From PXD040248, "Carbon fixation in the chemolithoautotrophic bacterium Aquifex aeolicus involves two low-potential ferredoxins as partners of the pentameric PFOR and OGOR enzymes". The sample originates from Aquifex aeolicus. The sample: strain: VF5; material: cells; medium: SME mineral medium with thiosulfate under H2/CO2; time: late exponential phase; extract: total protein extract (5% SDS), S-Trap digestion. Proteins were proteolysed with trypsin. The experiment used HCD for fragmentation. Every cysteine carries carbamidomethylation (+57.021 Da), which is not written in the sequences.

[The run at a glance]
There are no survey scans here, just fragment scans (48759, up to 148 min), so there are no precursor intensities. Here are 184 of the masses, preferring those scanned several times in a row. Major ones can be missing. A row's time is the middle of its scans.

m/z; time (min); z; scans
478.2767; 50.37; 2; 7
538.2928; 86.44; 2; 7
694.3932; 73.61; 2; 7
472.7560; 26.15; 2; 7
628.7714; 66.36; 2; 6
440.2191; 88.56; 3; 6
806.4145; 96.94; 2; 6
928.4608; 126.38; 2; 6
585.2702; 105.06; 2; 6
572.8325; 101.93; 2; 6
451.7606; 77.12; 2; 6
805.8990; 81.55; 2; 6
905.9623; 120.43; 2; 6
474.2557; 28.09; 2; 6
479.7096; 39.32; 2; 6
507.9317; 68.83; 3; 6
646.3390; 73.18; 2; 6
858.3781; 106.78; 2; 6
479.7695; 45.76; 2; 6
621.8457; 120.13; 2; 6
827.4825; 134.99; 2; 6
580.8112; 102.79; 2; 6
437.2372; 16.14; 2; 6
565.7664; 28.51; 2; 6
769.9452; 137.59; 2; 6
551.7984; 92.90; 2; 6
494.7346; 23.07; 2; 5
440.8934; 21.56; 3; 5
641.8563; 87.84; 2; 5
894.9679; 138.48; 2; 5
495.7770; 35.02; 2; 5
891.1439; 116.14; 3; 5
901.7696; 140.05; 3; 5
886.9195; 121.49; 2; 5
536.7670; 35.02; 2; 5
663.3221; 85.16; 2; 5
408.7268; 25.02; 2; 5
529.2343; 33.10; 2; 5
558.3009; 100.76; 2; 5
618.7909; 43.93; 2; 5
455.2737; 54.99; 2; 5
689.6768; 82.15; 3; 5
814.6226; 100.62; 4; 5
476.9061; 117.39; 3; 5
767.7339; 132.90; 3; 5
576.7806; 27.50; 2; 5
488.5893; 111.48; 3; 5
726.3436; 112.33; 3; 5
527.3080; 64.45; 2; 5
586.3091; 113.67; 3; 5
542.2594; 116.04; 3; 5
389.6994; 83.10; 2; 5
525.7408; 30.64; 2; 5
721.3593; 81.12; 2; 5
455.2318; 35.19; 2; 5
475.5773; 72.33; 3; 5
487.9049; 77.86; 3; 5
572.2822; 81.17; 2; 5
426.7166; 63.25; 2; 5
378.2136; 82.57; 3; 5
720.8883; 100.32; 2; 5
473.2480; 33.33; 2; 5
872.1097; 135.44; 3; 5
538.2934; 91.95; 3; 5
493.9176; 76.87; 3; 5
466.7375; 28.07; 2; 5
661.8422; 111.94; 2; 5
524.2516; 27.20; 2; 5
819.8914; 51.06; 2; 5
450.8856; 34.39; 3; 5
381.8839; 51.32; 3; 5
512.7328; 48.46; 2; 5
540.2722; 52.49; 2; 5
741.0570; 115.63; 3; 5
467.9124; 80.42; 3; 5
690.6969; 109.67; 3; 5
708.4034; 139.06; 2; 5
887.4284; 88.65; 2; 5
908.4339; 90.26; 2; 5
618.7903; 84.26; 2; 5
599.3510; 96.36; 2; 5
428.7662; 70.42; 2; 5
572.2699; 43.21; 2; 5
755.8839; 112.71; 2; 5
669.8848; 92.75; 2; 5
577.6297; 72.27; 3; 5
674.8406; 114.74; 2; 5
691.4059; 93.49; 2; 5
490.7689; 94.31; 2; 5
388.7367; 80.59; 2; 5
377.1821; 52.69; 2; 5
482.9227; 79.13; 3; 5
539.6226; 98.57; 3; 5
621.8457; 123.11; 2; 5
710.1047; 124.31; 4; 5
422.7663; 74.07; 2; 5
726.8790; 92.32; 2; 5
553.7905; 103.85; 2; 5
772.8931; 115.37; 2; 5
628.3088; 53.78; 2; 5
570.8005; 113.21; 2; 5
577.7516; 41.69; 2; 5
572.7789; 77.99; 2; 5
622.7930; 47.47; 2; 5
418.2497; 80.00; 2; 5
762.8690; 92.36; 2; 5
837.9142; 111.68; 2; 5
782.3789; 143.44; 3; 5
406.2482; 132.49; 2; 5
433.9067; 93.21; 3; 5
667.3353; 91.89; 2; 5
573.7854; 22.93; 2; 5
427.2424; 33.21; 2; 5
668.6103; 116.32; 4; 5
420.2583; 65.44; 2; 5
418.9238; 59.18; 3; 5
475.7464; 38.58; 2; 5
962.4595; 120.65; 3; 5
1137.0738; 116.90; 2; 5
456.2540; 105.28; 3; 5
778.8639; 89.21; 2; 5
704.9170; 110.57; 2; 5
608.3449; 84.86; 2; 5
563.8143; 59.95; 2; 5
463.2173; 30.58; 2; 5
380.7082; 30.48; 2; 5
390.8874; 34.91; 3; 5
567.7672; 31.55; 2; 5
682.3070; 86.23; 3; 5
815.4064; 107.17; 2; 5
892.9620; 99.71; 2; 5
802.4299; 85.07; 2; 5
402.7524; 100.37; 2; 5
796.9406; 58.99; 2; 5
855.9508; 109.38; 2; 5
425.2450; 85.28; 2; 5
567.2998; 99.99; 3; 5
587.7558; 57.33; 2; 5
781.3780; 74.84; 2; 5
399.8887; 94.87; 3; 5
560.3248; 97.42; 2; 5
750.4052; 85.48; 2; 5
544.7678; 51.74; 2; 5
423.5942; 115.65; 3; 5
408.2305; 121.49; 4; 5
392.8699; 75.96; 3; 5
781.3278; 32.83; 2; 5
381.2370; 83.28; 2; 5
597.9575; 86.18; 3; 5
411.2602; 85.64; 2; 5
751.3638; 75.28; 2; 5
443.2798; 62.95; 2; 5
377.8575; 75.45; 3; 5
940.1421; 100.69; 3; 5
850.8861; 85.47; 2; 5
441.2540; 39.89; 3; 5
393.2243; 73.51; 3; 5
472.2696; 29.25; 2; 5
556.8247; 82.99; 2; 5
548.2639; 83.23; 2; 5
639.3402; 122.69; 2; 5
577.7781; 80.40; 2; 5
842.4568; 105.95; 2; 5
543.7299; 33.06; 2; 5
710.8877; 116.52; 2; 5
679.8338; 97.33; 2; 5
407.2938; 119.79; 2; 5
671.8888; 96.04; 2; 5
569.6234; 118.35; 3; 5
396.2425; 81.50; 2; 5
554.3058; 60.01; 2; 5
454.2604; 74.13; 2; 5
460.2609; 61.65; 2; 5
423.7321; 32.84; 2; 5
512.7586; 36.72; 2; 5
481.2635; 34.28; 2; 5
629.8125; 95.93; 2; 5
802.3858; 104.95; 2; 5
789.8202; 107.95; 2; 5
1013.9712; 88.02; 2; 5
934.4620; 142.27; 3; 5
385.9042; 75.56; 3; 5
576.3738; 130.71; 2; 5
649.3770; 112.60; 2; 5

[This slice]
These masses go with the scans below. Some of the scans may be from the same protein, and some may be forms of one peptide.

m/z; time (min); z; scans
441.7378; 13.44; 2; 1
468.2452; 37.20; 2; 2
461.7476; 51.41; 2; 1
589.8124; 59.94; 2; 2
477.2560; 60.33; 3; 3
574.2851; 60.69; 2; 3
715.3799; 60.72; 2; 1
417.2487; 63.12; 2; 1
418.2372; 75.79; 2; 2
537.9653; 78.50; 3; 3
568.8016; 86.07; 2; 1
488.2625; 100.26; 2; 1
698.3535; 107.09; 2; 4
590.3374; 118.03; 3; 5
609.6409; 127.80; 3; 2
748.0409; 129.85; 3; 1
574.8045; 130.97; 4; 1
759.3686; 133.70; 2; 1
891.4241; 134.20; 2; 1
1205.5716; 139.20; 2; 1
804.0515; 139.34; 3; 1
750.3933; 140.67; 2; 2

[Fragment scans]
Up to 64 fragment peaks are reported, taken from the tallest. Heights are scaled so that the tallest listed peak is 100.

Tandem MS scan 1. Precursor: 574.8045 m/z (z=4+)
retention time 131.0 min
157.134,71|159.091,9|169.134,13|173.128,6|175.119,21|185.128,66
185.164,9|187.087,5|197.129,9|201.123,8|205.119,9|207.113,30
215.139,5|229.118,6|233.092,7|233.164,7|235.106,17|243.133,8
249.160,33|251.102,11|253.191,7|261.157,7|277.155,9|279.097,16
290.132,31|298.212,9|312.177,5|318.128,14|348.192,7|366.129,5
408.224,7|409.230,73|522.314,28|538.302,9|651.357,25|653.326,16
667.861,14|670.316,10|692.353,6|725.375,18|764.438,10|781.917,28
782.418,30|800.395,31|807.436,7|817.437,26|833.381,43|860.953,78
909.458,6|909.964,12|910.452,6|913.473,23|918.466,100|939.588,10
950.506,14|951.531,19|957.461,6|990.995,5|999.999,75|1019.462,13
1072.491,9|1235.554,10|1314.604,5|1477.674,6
Sequences that fit: {"IAIYDSALDRVEGELELPHR": "99%"}
From: ATPase dynein-related AAA domain-containing protein (aq_2011, O67811)
Assigned peaks: [(175.119, "y1"), (312.177, "y2"), (409.230, "y3"), (205.119, "y3^2"), (522.314, "y4"), (651.357, "y5"), (764.438, "y6"), (950.506, "y8"), (667.861, "y11^2"), (725.375, "y12^2"), (781.917, "y13^2"), (817.437, "y14^2"), (860.953, "y15^2"), (918.466, "y16^2"), (999.999, "y17^2"), (185.128, "b2"), (298.212, "b3"), (909.458, "y16-H2O^2"), (990.995, "y17-H2O^2"), (157.134, "a2"), (201.123, "internal-LD-CO"), (215.139, "internal-EL-CO"), (229.118, "internal-LD"), (243.133, "internal-EL"), (249.160, "internal-IY-CO"), (251.102, "internal-YD-CO"), (277.155, "internal-IY"), (279.097, "internal-YD"), (348.192, "internal-AIY"), (366.129, "internal-YDS"), (782.418, "y13^2 isotope"), (909.964, "y16-H2O^2 isotope")]

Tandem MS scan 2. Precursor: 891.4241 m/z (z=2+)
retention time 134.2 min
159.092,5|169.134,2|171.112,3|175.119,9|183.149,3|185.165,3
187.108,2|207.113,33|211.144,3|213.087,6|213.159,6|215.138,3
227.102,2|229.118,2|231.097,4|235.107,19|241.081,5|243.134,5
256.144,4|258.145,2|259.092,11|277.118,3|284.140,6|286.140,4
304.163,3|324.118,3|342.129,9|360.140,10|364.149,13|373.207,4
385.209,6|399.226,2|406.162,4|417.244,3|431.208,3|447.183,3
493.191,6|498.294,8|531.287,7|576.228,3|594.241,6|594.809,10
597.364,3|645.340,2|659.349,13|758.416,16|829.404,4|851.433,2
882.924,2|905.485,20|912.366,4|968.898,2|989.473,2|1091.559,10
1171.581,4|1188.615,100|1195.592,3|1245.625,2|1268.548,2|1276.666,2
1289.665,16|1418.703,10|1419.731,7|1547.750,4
Sequences that fit: {"SFEETPWFVQNLER": "99%"}
From: ATPase dynein-related AAA domain-containing protein (aq_2011, O67811)
Assigned peaks: [(175.119, "y1"), (304.163, "y2"), (417.244, "y3"), (531.287, "y4"), (659.349, "y5"), (758.416, "y6"), (905.485, "y7"), (1091.559, "y8"), (1188.615, "y9"), (594.809, "y9^2"), (1289.665, "y10"), (645.340, "y10^2"), (1418.703, "y11"), (1547.750, "y12"), (235.107, "b2"), (364.149, "b3"), (493.191, "b4"), (594.241, "b5"), (1171.581, "y9-NH3"), (576.228, "b5-H2O"), (207.113, "a2"), (882.924, "p-NH3^2"), (213.087, "internal-ET-H2O"), (215.138, "internal-LE-CO"), (231.097, "internal-ET"), (241.081, "internal-EE-H2O"), (243.134, "internal-LE"), (256.144, "internal-PW-CO"), (259.092, "internal-EE"), (277.118, "internal-FE"), (284.140, "internal-PW"), (342.129, "internal-EET-H2O"), (360.140, "internal-EET"), (406.162, "internal-FEE"), (431.208, "internal-PWF"), (159.092, "imm. W")]

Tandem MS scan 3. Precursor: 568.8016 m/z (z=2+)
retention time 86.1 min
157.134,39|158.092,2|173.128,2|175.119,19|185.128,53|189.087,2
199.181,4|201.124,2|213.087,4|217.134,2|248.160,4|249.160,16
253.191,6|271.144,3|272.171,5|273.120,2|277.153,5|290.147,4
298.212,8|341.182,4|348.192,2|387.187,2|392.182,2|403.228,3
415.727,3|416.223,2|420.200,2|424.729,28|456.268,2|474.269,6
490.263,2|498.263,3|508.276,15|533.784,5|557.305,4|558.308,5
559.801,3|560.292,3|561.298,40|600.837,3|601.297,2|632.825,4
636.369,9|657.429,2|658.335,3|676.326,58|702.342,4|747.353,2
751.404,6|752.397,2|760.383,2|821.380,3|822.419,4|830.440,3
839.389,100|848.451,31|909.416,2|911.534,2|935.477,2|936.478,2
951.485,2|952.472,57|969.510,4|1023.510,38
Relative to scan 1, this peptide measures about 1159.60 Da lighter. The peaks in common include that scan's b2, b3 and y1. Shifted by that mass, divided by the ion's charge: scan 1's y17^2 to 420.200 (y7^2 here).
Sequences that fit: {"IAIYDSALDR": "99%"}
From: ATPase dynein-related AAA domain-containing protein (aq_2011, O67811)
Assigned peaks: [(175.119, "y1"), (290.147, "y2"), (403.228, "y3"), (474.269, "y4"), (561.298, "y5"), (676.326, "y6"), (839.389, "y7"), (420.200, "y7^2"), (952.472, "y8"), (1023.510, "y9"), (185.128, "b2"), (298.212, "b3"), (158.092, "y1-NH3"), (273.120, "y2-NH3"), (821.380, "y7-H2O"), (157.134, "a2"), (559.801, "p-H2O^2"), (560.292, "p-NH3^2"), (249.160, "internal-IY-CO"), (277.153, "internal-IY"), (348.192, "internal-AIY"), (387.187, "internal-DSAL"), (392.182, "internal-IYD")]

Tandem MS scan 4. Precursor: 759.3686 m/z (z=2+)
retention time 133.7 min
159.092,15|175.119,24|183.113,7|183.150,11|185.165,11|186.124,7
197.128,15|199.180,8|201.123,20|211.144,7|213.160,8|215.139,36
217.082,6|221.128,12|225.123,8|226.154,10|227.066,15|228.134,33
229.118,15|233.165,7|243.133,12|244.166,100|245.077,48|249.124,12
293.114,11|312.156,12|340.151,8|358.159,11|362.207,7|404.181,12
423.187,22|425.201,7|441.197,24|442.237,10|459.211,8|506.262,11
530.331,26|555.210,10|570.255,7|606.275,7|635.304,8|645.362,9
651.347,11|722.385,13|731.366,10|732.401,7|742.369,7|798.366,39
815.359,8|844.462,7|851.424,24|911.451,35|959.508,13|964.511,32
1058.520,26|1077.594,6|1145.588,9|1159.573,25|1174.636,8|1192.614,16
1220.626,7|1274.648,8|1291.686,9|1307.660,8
Sequences that fit: {"EDITFIYEFDPK selected as M+1": "99%"}
From: ATPase dynein-related AAA domain-containing protein (aq_2011, O67811)
Assigned peaks: [(244.166, "y2"), (506.262, "y4"), (635.304, "y5"), (798.366, "y6"), (911.451, "y7"), (1058.520, "y8"), (1159.573, "y9"), (245.077, "b2"), (358.159, "b3"), (459.211, "b4"), (606.275, "b5"), (226.154, "y2-H2O"), (227.066, "b2-H2O"), (340.151, "b3-H2O"), (441.197, "b4-H2O"), (217.082, "a2"), (362.207, "internal-ITF"), (555.210, "internal-YEFD")]

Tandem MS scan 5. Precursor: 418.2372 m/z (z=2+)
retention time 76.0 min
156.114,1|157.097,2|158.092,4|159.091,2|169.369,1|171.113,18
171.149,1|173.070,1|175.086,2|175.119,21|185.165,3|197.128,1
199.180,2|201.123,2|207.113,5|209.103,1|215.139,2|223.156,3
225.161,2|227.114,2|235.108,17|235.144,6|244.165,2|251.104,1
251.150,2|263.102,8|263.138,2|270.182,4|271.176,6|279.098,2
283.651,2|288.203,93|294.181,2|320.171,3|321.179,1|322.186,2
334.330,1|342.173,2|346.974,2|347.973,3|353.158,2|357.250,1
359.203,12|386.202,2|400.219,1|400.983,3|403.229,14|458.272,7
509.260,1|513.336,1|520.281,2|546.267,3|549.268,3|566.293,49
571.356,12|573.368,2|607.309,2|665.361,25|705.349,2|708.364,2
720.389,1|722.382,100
Sequences that fit: {"LGVYDLR": "99%"}
From: ATPase dynein-related AAA domain-containing protein (aq_2011, O67811)
Assigned peaks: [(175.119, "y1"), (288.203, "y2"), (403.229, "y3"), (566.293, "y4"), (283.651, "y4^2"), (665.361, "y5"), (722.382, "y6"), (171.113, "b2"), (270.182, "b3"), (158.092, "y1-NH3"), (271.176, "y2-NH3"), (386.202, "y3-NH3"), (549.268, "y4-NH3"), (705.349, "y6-NH3"), (157.097, "internal-GV"), (235.144, "internal-VY-CO"), (251.104, "internal-YD-CO"), (263.138, "internal-VY"), (279.098, "internal-YD")]

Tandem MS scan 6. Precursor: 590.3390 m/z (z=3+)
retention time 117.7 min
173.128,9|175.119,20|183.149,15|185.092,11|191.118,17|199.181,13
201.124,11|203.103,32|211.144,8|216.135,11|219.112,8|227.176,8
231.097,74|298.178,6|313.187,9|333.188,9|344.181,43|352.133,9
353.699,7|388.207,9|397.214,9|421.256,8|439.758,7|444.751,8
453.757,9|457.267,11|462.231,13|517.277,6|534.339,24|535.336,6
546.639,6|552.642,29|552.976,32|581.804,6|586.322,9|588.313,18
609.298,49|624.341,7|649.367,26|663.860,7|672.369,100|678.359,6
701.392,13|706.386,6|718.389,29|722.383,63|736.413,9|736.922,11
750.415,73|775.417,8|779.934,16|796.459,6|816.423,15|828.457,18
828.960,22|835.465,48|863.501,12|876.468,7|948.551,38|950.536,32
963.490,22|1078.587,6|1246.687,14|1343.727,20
Sequences that fit: {"LPSKPPAQSITDIVFR": "99%"}
From: ATPase dynein-related AAA domain-containing protein (aq_2011, O67811)
Assigned peaks: [(175.119, "y1"), (421.256, "y3"), (534.339, "y4"), (649.367, "y5"), (750.415, "y6"), (863.501, "y7"), (950.536, "y8"), (1078.587, "y9"), (1246.687, "y11"), (1343.727, "y12"), (672.369, "y12^2"), (736.413, "y13^2"), (779.934, "y14^2"), (828.457, "y15^2"), (552.642, "y15^3"), (211.144, "b2"), (298.178, "b3"), (453.757, "b9^2"), (663.860, "y12-NH3^2"), (444.751, "b9-H2O^2"), (183.149, "a2"), (313.187, "internal-PSK"), (552.976, "y15^3 isotope"), (828.960, "y15^2 isotope")]

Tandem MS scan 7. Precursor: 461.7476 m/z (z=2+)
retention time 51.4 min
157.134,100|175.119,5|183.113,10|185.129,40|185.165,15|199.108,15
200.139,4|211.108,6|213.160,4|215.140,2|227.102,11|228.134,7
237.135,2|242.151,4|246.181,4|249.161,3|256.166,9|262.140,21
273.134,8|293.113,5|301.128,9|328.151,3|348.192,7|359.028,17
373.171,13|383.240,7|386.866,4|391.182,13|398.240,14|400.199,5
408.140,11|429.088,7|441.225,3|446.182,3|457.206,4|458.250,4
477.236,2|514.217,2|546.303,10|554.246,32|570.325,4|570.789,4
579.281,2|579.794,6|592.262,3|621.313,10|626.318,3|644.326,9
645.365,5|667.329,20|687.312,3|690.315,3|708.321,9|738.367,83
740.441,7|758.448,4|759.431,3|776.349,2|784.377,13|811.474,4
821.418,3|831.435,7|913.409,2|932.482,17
Sequences that fit: {"AIALYEDK": "99%"}
From: ATPase dynein-related AAA domain-containing protein (aq_2011, O67811)
Assigned peaks: [(262.140, "y2"), (391.182, "y3"), (554.246, "y4"), (667.329, "y5"), (738.367, "y6"), (185.129, "b2"), (256.166, "b3"), (373.171, "y3-H2O"), (157.134, "a2"), (293.113, "internal-YE"), (348.192, "internal-ALY"), (408.140, "internal-YED"), (477.236, "internal-ALYE")]
Probable second peptide in the scan: INPETGEVYHVK (3+), giving b2 228.134, y2 246.181, y3 383.240, y4 546.303, y7 831.435, y8 932.482

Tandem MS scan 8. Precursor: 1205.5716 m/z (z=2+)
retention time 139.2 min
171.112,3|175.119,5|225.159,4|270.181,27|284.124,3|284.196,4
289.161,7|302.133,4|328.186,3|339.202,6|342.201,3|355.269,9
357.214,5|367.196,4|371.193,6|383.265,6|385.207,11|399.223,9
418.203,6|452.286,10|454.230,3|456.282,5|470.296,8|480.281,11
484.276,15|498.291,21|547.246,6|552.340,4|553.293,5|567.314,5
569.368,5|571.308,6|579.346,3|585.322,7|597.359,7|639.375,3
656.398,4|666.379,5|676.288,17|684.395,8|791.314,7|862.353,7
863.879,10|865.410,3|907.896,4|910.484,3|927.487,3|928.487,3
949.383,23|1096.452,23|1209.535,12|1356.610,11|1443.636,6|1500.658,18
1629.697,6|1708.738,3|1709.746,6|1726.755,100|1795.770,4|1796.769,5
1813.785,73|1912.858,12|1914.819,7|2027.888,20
Sequences that fit: {"VGLIDVSPEGSFLFSADEEENR": "99%"}
From: ATPase dynein-related AAA domain-containing protein (aq_2011, O67811)
Assigned peaks: [(175.119, "y1"), (289.161, "y2"), (418.203, "y3"), (547.246, "y4"), (676.288, "y5"), (791.314, "y6"), (862.353, "y7"), (949.383, "y8"), (1096.452, "y9"), (1209.535, "y10"), (1356.610, "y11"), (1443.636, "y12"), (1500.658, "y13"), (1629.697, "y14"), (1726.755, "y15"), (863.879, "y15^2"), (1813.785, "y16"), (1912.858, "y17"), (2027.888, "y18"), (270.181, "b3"), (383.265, "b4"), (498.291, "b5"), (597.359, "b6"), (684.395, "b7"), (910.484, "b9"), (1708.738, "y15-H2O"), (1795.770, "y16-H2O"), (1796.769, "y16-NH3"), (480.281, "b5-H2O"), (579.346, "b6-H2O"), (666.379, "b7-H2O"), (355.269, "a4"), (470.296, "a5"), (569.368, "a6"), (656.398, "a7"), (171.112, "internal-GL"), (284.124, "internal-PEG"), (284.196, "internal-GLI"), (302.133, "internal-DVS"), (328.186, "internal-IDV"), (342.201, "internal-LID"), (399.223, "internal-GLID"), (1709.746, "y15-H2O isotope")]

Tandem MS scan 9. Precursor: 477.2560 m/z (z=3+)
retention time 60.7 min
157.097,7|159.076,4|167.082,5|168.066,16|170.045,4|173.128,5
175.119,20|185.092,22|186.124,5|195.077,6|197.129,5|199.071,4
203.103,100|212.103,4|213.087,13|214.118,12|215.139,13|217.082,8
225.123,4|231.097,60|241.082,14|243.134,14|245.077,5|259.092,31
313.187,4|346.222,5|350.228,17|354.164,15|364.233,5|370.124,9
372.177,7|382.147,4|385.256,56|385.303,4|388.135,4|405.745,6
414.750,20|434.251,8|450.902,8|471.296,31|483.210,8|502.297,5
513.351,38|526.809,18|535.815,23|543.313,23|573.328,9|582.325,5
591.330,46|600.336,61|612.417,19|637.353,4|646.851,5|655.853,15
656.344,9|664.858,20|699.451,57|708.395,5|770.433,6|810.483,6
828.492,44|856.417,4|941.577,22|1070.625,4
Sequences that fit: {"TEEELESVKPLR": "99%"}
From: ATPase dynein-related AAA domain-containing protein (aq_2011, O67811)
Assigned peaks: [(175.119, "y1"), (385.256, "y3"), (513.351, "y4"), (612.417, "y5"), (699.451, "y6"), (350.228, "y6^2"), (828.492, "y7"), (414.750, "y7^2"), (941.577, "y8"), (471.296, "y8^2"), (1070.625, "y9"), (535.815, "y9^2"), (600.336, "y10^2"), (664.858, "y11^2"), (231.097, "b2"), (810.483, "y7-H2O"), (405.745, "y7-H2O^2"), (526.809, "y9-H2O^2"), (591.330, "y10-H2O^2"), (655.853, "y11-H2O^2"), (656.344, "y11-NH3^2"), (213.087, "b2-H2O"), (203.103, "a2"), (199.071, "internal-ES-H2O"), (215.139, "internal-EL-CO"), (217.082, "internal-ES"), (225.123, "internal-EL-H2O"), (241.082, "internal-EE-H2O"), (243.134, "internal-EL"), (259.092, "internal-EE"), (354.164, "internal-EEL-H2O"), (370.124, "internal-EEE-H2O"), (372.177, "internal-EEL"), (388.135, "internal-EEE")]

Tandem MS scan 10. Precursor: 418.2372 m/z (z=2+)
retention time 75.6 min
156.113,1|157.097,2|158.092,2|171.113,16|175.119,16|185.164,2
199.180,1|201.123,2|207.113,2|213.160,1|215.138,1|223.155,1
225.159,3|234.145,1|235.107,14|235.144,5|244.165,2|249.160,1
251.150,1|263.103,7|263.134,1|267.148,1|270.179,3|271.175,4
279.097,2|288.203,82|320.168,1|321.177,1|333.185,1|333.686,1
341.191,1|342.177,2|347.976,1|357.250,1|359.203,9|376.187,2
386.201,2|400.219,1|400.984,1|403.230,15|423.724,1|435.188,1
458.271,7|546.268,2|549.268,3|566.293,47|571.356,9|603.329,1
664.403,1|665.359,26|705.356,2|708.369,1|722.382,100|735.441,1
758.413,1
Same precursor as scan 5 and at about the same time. Shared peaks include scan 5's b2, b3, y1, y2, y3, y4, y5 and y6.
Sequences that fit: {"LGVYDLR": "99%"}
From: ATPase dynein-related AAA domain-containing protein (aq_2011, O67811)
Assigned peaks: [(175.119, "y1"), (288.203, "y2"), (403.230, "y3"), (566.293, "y4"), (665.359, "y5"), (333.185, "y5^2"), (722.382, "y6"), (171.113, "b2"), (270.179, "b3"), (158.092, "y1-NH3"), (271.175, "y2-NH3"), (386.201, "y3-NH3"), (549.268, "y4-NH3"), (705.356, "y6-NH3"), (157.097, "internal-GV"), (279.097, "internal-YD"), (435.188, "internal-GVYD")]
Probable second peptide in the scan: DFLVPSR (2+), giving b2 263.103, y3 359.203, b3 376.187, y4 458.271, y5 571.356

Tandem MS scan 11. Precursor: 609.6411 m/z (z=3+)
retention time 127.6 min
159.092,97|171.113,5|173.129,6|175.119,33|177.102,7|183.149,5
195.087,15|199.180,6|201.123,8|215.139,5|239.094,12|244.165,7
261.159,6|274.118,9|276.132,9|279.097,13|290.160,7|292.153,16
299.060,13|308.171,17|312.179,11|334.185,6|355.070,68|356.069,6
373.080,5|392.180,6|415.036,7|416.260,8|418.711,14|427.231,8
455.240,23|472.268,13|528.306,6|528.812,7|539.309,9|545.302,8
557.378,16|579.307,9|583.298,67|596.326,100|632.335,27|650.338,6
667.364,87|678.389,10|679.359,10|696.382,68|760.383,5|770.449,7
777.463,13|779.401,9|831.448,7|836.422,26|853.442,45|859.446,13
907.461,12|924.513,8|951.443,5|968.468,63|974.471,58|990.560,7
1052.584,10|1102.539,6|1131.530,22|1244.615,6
Sequences that fit: {"HGIFQLYDWAGNLHR": "99%"}
From: ATPase dynein-related AAA domain-containing protein (aq_2011, O67811)
Assigned peaks: [(175.119, "y1"), (312.179, "y2"), (539.309, "y4"), (596.326, "y5"), (667.364, "y6"), (334.185, "y6^2"), (853.442, "y7"), (968.468, "y8"), (1131.530, "y9"), (1244.615, "y10"), (195.087, "b2"), (308.171, "b3"), (455.240, "b4"), (583.298, "b5"), (292.153, "b5^2"), (696.382, "b6"), (859.446, "b7"), (974.471, "b8"), (650.338, "y6-NH3"), (836.422, "y7-NH3"), (418.711, "y7-NH3^2"), (951.443, "y8-NH3"), (290.160, "b3-H2O"), (679.359, "b6-NH3"), (831.448, "a7"), (171.113, "internal-GI"), (261.159, "internal-IF"), (276.132, "internal-FQ"), (279.097, "internal-YD"), (392.180, "internal-LYD"), (159.092, "imm. W")]

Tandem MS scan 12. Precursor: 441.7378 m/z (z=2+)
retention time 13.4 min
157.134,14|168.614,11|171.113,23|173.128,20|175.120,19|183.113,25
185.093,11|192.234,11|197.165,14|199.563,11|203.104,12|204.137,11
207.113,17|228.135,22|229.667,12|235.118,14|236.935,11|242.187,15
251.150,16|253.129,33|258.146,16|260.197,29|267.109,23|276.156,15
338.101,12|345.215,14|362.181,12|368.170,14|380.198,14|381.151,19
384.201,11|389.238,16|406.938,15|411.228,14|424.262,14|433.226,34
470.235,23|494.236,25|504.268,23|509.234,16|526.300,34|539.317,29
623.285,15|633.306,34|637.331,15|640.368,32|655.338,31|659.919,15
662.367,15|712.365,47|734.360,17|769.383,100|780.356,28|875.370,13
Sequences that fit: {"LNEHLEK": "99%"}
From: ATPase dynein-related AAA domain-containing protein (aq_2011, O67811)
Assigned peaks: [(276.156, "y2"), (389.238, "y3"), (526.300, "y4"), (655.338, "y5"), (769.383, "y6"), (228.135, "b2"), (494.236, "b4"), (258.146, "y2-H2O"), (637.331, "y5-H2O"), (433.226, "p-NH3^2"), (381.151, "internal-NEH"), (509.234, "internal-EHLE")]

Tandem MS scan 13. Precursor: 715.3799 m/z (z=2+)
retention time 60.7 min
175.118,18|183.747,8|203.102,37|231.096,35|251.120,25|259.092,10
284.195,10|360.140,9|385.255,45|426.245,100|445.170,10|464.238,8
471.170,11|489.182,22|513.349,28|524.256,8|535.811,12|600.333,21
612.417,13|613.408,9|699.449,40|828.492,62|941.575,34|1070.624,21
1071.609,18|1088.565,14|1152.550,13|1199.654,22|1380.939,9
Same neutral mass as scan 9, in a different charge state and at about the same time. Recurring here: scan 9's y4, y5, y6, y7, y8, y9, y9^2 and y10^2.
Sequences that fit: {"TEEELESVKPLR": "99%"}
From: ATPase dynein-related AAA domain-containing protein (aq_2011, O67811)
Assigned peaks: [(175.118, "y1"), (385.255, "y3"), (513.349, "y4"), (612.417, "y5"), (699.449, "y6"), (828.492, "y7"), (941.575, "y8"), (1070.624, "y9"), (535.811, "y9^2"), (1199.654, "y10"), (600.333, "y10^2"), (231.096, "b2"), (360.140, "b3"), (489.182, "b4"), (471.170, "b4-H2O"), (203.102, "a2"), (259.092, "internal-EE")]

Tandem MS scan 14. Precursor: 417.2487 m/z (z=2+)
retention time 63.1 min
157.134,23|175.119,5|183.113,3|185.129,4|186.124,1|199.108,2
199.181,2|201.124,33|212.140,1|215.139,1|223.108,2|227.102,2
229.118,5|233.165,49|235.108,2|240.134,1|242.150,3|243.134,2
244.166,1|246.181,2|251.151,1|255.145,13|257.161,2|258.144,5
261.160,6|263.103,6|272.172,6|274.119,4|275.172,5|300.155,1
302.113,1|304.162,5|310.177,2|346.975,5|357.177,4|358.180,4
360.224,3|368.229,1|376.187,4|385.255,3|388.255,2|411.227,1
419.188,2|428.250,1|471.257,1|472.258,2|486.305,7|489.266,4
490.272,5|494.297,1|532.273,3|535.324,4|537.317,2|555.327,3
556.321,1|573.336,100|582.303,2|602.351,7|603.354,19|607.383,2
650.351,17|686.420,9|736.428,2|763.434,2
Sequences that fit: {"FISTLPR": "99%"}
From: ATPase dynein-related AAA domain-containing protein (aq_2011, O67811)
Assigned peaks: [(175.119, "y1"), (272.172, "y2"), (385.255, "y3"), (486.305, "y4"), (573.336, "y5"), (686.420, "y6"), (261.160, "b2"), (255.145, "y2-NH3"), (368.229, "y3-NH3"), (555.327, "y5-H2O"), (233.165, "a2"), (183.113, "internal-IS-H2O"), (201.124, "internal-IS"), (215.139, "internal-TL")]

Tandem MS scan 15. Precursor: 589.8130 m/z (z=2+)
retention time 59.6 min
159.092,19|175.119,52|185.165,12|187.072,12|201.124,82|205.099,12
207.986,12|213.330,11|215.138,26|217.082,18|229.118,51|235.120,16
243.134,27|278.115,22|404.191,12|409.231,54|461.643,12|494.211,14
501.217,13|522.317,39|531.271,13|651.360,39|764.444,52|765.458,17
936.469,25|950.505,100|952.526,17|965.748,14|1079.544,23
Relative to scan 1, the neutral mass is about 1117.58 Da lighter. Shared peaks include that scan's y1, y3, y4, y5, y6 and y8.
Sequences that fit: {"VEGELELPHR": "99%"}
From: ATPase dynein-related AAA domain-containing protein (aq_2011, O67811)
Assigned peaks: [(175.119, "y1"), (409.231, "y3"), (522.317, "y4"), (651.360, "y5"), (764.444, "y6"), (950.505, "y8"), (1079.544, "y9"), (229.118, "b2"), (531.271, "y9-H2O^2"), (201.124, "a2"), (187.072, "internal-EG"), (215.138, "internal-EL-CO"), (235.120, "internal-PH"), (243.134, "internal-EL")]

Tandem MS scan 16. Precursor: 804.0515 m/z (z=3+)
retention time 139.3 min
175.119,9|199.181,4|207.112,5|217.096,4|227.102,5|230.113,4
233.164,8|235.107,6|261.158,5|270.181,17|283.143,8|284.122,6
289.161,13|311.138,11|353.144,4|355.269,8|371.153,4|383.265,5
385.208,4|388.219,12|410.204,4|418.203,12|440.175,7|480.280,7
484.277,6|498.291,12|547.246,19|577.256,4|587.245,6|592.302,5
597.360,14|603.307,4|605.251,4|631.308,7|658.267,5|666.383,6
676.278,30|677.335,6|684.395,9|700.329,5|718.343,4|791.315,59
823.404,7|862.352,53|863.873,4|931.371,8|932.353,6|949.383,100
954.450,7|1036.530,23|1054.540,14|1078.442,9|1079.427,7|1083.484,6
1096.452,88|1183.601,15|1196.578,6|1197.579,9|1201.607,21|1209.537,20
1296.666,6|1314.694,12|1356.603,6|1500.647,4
Same neutral mass as scan 8, at another charge and at about the same time. The peaks in common include scan 8's y6, y7, y8, y9, y10, y11, y13 and y15^2.
Sequences that fit: {"VGLIDVSPEGSFLFSADEEENR": "99%"}
From: ATPase dynein-related AAA domain-containing protein (aq_2011, O67811)
Assigned peaks: [(175.119, "y1"), (289.161, "y2"), (418.203, "y3"), (547.246, "y4"), (791.315, "y6"), (862.352, "y7"), (949.383, "y8"), (1096.452, "y9"), (1209.537, "y10"), (1356.603, "y11"), (1500.647, "y13"), (863.873, "y15^2"), (270.181, "b3"), (383.265, "b4"), (498.291, "b5"), (597.360, "b6"), (684.395, "b7"), (1054.540, "b11"), (1201.607, "b12"), (1314.694, "b13"), (931.371, "y8-H2O"), (932.353, "y8-NH3"), (1078.442, "y9-H2O"), (1079.427, "y9-NH3"), (480.280, "b5-H2O"), (666.383, "b7-H2O"), (1036.530, "b11-H2O"), (1183.601, "b12-H2O"), (355.269, "a4"), (207.112, "internal-SF-CO"), (217.096, "internal-SF-H2O"), (227.102, "internal-PE"), (233.164, "internal-FL-CO"), (235.107, "internal-SF"), (261.158, "internal-FL"), (284.122, "internal-PEG"), (371.153, "internal-SPEG"), (631.308, "internal-PEGSFL")]
Probable second peptide in the scan: FYVLEMFPYPSGR (2+), giving b2 311.138, b3 410.204, y7 823.404, y8 954.450, y9 1083.484, y10 1196.578

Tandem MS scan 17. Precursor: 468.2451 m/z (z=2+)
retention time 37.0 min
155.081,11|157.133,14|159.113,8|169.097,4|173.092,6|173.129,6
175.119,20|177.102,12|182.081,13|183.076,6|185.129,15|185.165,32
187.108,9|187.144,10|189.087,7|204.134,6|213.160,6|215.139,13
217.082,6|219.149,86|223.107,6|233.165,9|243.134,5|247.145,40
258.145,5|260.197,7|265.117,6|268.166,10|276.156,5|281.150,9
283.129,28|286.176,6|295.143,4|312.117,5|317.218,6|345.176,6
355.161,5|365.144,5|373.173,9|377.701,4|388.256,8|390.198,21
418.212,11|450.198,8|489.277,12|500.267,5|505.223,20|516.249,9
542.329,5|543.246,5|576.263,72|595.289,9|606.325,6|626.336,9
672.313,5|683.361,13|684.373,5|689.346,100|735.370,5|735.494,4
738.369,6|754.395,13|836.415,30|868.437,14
Sequences that fit: {"VFIADNEK": "99%"}
From: ATPase dynein-related AAA domain-containing protein (aq_2011, O67811)
Assigned peaks: [(276.156, "y2"), (390.198, "y3"), (505.223, "y4"), (576.263, "y5"), (689.346, "y6"), (345.176, "y6^2"), (836.415, "y7"), (247.145, "b2"), (258.145, "y2-H2O"), (373.173, "y3-NH3"), (672.313, "y6-NH3"), (219.149, "a2"), (157.133, "internal-IA-CO"), (185.129, "internal-IA")]

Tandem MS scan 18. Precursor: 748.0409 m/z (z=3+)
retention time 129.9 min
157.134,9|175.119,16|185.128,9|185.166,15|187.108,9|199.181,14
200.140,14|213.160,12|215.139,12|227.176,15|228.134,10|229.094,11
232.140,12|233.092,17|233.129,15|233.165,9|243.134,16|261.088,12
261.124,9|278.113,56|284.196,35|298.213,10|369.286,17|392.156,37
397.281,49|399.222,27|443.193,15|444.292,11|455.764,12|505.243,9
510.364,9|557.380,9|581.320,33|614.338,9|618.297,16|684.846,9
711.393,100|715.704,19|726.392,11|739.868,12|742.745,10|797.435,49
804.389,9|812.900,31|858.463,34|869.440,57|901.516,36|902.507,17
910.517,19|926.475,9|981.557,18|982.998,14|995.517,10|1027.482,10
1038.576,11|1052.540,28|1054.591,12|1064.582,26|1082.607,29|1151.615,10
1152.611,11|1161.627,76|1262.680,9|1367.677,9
Sequences that fit: {"YNNILEQSEVGHFPPWVGR": "99%"}
From: ATPase dynein-related AAA domain-containing protein (aq_2011, O67811)
Assigned peaks: [(175.119, "y1"), (232.140, "y2"), (614.338, "y5"), (711.393, "y6"), (858.463, "y7"), (995.517, "y8"), (1052.540, "y9"), (1151.615, "y10"), (1367.677, "y12"), (812.900, "y14^2"), (869.440, "y15^2"), (982.998, "y17^2"), (278.113, "b2"), (392.156, "b3"), (505.243, "b4"), (739.868, "y13-NH3^2"), (804.389, "y14-NH3^2"), (261.088, "b2-NH3"), (1152.611, "y10 isotope")]
Probable second peptide in the scan: MREPIVAIATPYGESAIGIVR (3+), giving y4 444.292, y5 557.380, b6 726.392, b7 797.435, y9 901.516, b8 910.517, b9 981.557, b10 1082.607, y11 1161.627, y12 1262.680

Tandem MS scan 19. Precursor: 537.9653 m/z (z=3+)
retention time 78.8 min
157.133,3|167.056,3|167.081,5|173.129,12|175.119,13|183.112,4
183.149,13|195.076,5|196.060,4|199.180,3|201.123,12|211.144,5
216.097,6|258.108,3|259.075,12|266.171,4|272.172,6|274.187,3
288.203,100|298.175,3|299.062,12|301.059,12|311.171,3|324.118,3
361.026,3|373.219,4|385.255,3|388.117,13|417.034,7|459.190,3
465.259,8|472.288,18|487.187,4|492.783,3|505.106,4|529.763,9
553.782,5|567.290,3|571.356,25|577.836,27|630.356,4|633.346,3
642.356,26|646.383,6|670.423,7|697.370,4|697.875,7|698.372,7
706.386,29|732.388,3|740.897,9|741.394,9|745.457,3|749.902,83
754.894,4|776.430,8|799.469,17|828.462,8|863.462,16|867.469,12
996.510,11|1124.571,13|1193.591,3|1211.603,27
Sequences that fit: {"ISQEGLRPTGGLDIR": "99%"}
From: ATPase dynein-related AAA domain-containing protein (aq_2011, O67811)
Assigned peaks: [(175.119, "y1"), (288.203, "y2"), (630.356, "y6"), (828.462, "y8"), (492.783, "y9^2"), (577.836, "y11^2"), (642.356, "y12^2"), (706.386, "y13^2"), (749.902, "y14^2"), (201.123, "b2"), (633.346, "y12-H2O^2"), (697.875, "y13-NH3^2"), (740.897, "y14-H2O^2"), (741.394, "y14-NH3^2"), (183.112, "b2-H2O"), (311.171, "b3-H2O"), (173.129, "a2"), (216.097, "internal-SQ"), (258.108, "internal-QE"), (698.372, "y13-NH3^2 isotope")]

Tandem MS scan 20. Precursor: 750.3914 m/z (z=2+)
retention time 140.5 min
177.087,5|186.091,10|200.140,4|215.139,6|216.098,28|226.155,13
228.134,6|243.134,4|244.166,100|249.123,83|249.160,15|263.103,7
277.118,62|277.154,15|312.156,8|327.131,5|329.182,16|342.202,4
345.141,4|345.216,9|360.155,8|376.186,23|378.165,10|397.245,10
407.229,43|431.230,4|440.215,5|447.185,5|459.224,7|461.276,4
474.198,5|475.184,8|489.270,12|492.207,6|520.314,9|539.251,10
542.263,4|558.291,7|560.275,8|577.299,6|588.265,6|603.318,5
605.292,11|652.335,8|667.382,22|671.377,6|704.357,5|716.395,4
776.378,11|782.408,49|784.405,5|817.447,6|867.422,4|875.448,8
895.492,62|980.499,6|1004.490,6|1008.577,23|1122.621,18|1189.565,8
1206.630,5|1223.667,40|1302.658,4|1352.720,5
Sequences that fit: {"FETNLIDFLYPK": "99%"}
From: ATPase dynein-related AAA domain-containing protein (aq_2011, O67811)
Assigned peaks: [(244.166, "y2"), (407.229, "y3"), (520.314, "y4"), (667.382, "y5"), (782.408, "y6"), (895.492, "y7"), (1008.577, "y8"), (1122.621, "y9"), (1223.667, "y10"), (1352.720, "y11"), (277.118, "b2"), (378.165, "b3"), (492.207, "b4"), (605.292, "b5"), (226.155, "y2-H2O"), (1206.630, "y10-NH3"), (360.155, "b3-H2O"), (474.198, "b4-H2O"), (475.184, "b4-NH3"), (588.265, "b5-NH3"), (249.123, "a2"), (577.299, "a5"), (200.140, "internal-NL-CO"), (216.098, "internal-TN"), (228.134, "internal-NL"), (263.103, "internal-DF"), (327.131, "internal-ETN-H2O"), (329.182, "internal-TNL"), (342.202, "internal-LID"), (345.141, "internal-ETN"), (376.186, "internal-IDF"), (489.270, "internal-LIDF"), (539.251, "internal-DFLY")]
Probable second peptide in the scan: LYLPVDFVIGQEVSENTPTK (3+), giving b2 277.154, y3 345.216, y7 776.378, y8 875.448, y9 1004.490, y11 1189.565, y12 1302.658

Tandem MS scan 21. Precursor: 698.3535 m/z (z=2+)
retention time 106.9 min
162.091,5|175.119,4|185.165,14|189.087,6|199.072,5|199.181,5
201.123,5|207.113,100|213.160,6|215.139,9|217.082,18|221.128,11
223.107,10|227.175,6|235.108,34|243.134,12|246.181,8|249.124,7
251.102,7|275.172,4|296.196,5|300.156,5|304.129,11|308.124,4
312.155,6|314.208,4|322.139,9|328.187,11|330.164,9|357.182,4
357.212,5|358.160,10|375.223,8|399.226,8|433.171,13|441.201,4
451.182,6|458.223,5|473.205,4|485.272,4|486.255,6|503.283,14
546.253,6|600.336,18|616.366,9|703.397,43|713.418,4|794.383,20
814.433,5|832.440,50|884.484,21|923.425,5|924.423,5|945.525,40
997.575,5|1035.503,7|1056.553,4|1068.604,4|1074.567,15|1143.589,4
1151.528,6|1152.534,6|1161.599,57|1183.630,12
Sequences that fit: {"SFSELESLQEVK": "99%"}
From: ATPase dynein-related AAA domain-containing protein (aq_2011, O67811)
Assigned peaks: [(246.181, "y2"), (375.223, "y3"), (503.283, "y4"), (616.366, "y5"), (703.397, "y6"), (832.440, "y7"), (945.525, "y8"), (1074.567, "y9"), (1161.599, "y10"), (235.108, "b2"), (322.139, "b3"), (451.182, "b4"), (357.212, "y3-H2O"), (485.272, "y4-H2O"), (486.255, "y4-NH3"), (814.433, "y7-H2O"), (1056.553, "y9-H2O"), (1143.589, "y10-H2O"), (304.129, "b3-H2O"), (433.171, "b4-H2O"), (546.253, "b5-H2O"), (207.113, "a2"), (189.087, "internal-SE-CO"), (199.072, "internal-SE-H2O"), (201.123, "internal-SL"), (215.139, "internal-EL-CO"), (217.082, "internal-SE"), (243.134, "internal-EL"), (312.155, "internal-SEL-H2O"), (330.164, "internal-SEL"), (458.223, "internal-ESLQ")]
Probable second peptide in the scan: VIDALGNLPEVQK (2+), giving b2 213.160, y2 275.172, b3 328.187, b4 399.226, y5 600.336, y6 713.418, y8 884.484, y10 1068.604, y11 1183.630

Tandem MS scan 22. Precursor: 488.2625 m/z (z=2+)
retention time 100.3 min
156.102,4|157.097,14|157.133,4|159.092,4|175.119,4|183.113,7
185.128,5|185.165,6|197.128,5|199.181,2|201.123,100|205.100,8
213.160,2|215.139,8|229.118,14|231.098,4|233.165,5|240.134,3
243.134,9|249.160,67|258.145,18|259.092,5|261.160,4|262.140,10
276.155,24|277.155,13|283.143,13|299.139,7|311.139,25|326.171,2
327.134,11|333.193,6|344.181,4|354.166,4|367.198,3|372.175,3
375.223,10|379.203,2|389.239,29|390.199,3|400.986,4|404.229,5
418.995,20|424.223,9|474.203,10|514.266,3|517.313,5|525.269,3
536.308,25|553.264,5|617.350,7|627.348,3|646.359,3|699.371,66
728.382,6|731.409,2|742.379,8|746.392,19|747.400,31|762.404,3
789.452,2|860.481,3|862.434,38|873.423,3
Sequences that fit: {"LYYFLEK": "90%"}
From: ATPase dynein-related AAA domain-containing protein (aq_2011, O67811)
Assigned peaks: [(276.155, "y2"), (389.239, "y3"), (536.308, "y4"), (699.371, "y5"), (862.434, "y6"), (277.155, "b2"), (258.145, "y2-H2O"), (249.160, "a2"), (390.199, "internal-FLE"), (424.223, "internal-YFL"), (474.203, "internal-YYF"), (553.264, "internal-YFLE")]

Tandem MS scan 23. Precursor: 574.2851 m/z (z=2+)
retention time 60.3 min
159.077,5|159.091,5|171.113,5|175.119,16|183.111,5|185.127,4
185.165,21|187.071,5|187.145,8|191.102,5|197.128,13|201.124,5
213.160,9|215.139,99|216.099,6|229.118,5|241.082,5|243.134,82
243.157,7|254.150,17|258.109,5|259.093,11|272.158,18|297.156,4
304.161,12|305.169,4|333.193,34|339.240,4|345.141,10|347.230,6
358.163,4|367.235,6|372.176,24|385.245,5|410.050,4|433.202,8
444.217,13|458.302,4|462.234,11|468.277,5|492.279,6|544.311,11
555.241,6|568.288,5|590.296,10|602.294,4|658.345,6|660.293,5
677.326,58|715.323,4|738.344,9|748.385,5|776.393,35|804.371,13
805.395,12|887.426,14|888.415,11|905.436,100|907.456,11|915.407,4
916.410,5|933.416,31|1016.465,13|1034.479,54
Sequences that fit: {"IEEVSQEWK": "99%"}
From: ATPase dynein-related AAA domain-containing protein (aq_2011, O67811)
Assigned peaks: [(333.193, "y2"), (462.234, "y3"), (590.296, "y4"), (677.326, "y5"), (776.393, "y6"), (905.436, "y7"), (1034.479, "y8"), (243.134, "b2"), (372.176, "b3"), (660.293, "y5-NH3"), (887.426, "y7-H2O"), (888.415, "y7-NH3"), (1016.465, "y8-H2O"), (215.139, "a2"), (201.124, "internal-EV-CO"), (216.099, "internal-SQ"), (229.118, "internal-EV"), (241.082, "internal-EE-H2O"), (258.109, "internal-QE"), (259.093, "internal-EE"), (345.141, "internal-SQE"), (358.163, "internal-EEV"), (159.091, "imm. W")]

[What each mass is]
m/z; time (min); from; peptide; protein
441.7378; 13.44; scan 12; LNEHLEK; ATPase dynein-related AAA domain-containing protein (O67811)
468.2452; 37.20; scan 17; VFIADNEK; ATPase dynein-related AAA domain-containing protein (O67811)
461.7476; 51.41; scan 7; AIALYEDK; ATPase dynein-related AAA domain-containing protein (O67811)
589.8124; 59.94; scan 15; VEGELELPHR; ATPase dynein-related AAA domain-containing protein (O67811)
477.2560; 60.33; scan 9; TEEELESVKPLR; ATPase dynein-related AAA domain-containing protein (O67811)
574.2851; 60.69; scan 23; IEEVSQEWK; ATPase dynein-related AAA domain-containing protein (O67811)
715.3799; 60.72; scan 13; TEEELESVKPLR; ATPase dynein-related AAA domain-containing protein (O67811)
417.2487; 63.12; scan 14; FISTLPR; ATPase dynein-related AAA domain-containing protein (O67811)
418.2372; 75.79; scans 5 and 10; LGVYDLR; ATPase dynein-related AAA domain-containing protein (O67811)
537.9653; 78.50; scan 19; ISQEGLRPTGGLDIR; ATPase dynein-related AAA domain-containing protein (O67811)
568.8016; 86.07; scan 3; IAIYDSALDR; ATPase dynein-related AAA domain-containing protein (O67811)
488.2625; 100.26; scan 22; LYYFLEK; ATPase dynein-related AAA domain-containing protein (O67811)
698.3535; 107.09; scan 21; SFSELESLQEVK; ATPase dynein-related AAA domain-containing protein (O67811)
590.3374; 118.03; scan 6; LPSKPPAQSITDIVFR; ATPase dynein-related AAA domain-containing protein (O67811)
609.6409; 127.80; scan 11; HGIFQLYDWAGNLHR; ATPase dynein-related AAA domain-containing protein (O67811)
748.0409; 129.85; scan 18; YNNILEQSEVGHFPPWVGR; ATPase dynein-related AAA domain-containing protein (O67811)
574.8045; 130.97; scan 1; IAIYDSALDRVEGELELPHR; ATPase dynein-related AAA domain-containing protein (O67811)
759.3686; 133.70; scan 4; EDITFIYEFDPK selected as M+1; ATPase dynein-related AAA domain-containing protein (O67811)
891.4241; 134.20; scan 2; SFEETPWFVQNLER; ATPase dynein-related AAA domain-containing protein (O67811)
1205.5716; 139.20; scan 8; VGLIDVSPEGSFLFSADEEENR; ATPase dynein-related AAA domain-containing protein (O67811)
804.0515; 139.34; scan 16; VGLIDVSPEGSFLFSADEEENR; ATPase dynein-related AAA domain-containing protein (O67811)
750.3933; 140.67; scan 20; FETNLIDFLYPK; ATPase dynein-related AAA domain-containing protein (O67811)

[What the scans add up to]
- Scans 1, 2, 3, 4, 5, 6, 7, 8, 9, 10, 11, 12, 13, 14, 15, 16, 17, 18, 19, 20, 21, 22 and 23: 20 peptides of ATPase dynein-related AAA domain-containing protein (aq_2011, O67811). These scans cover residues 64-94, 125-139, 221-236, 239-287, 323-341, 367-378, 434-442, 460-466, 478-489, 494-500, 587-605, 626-639 and 692-703 of its 938 residues.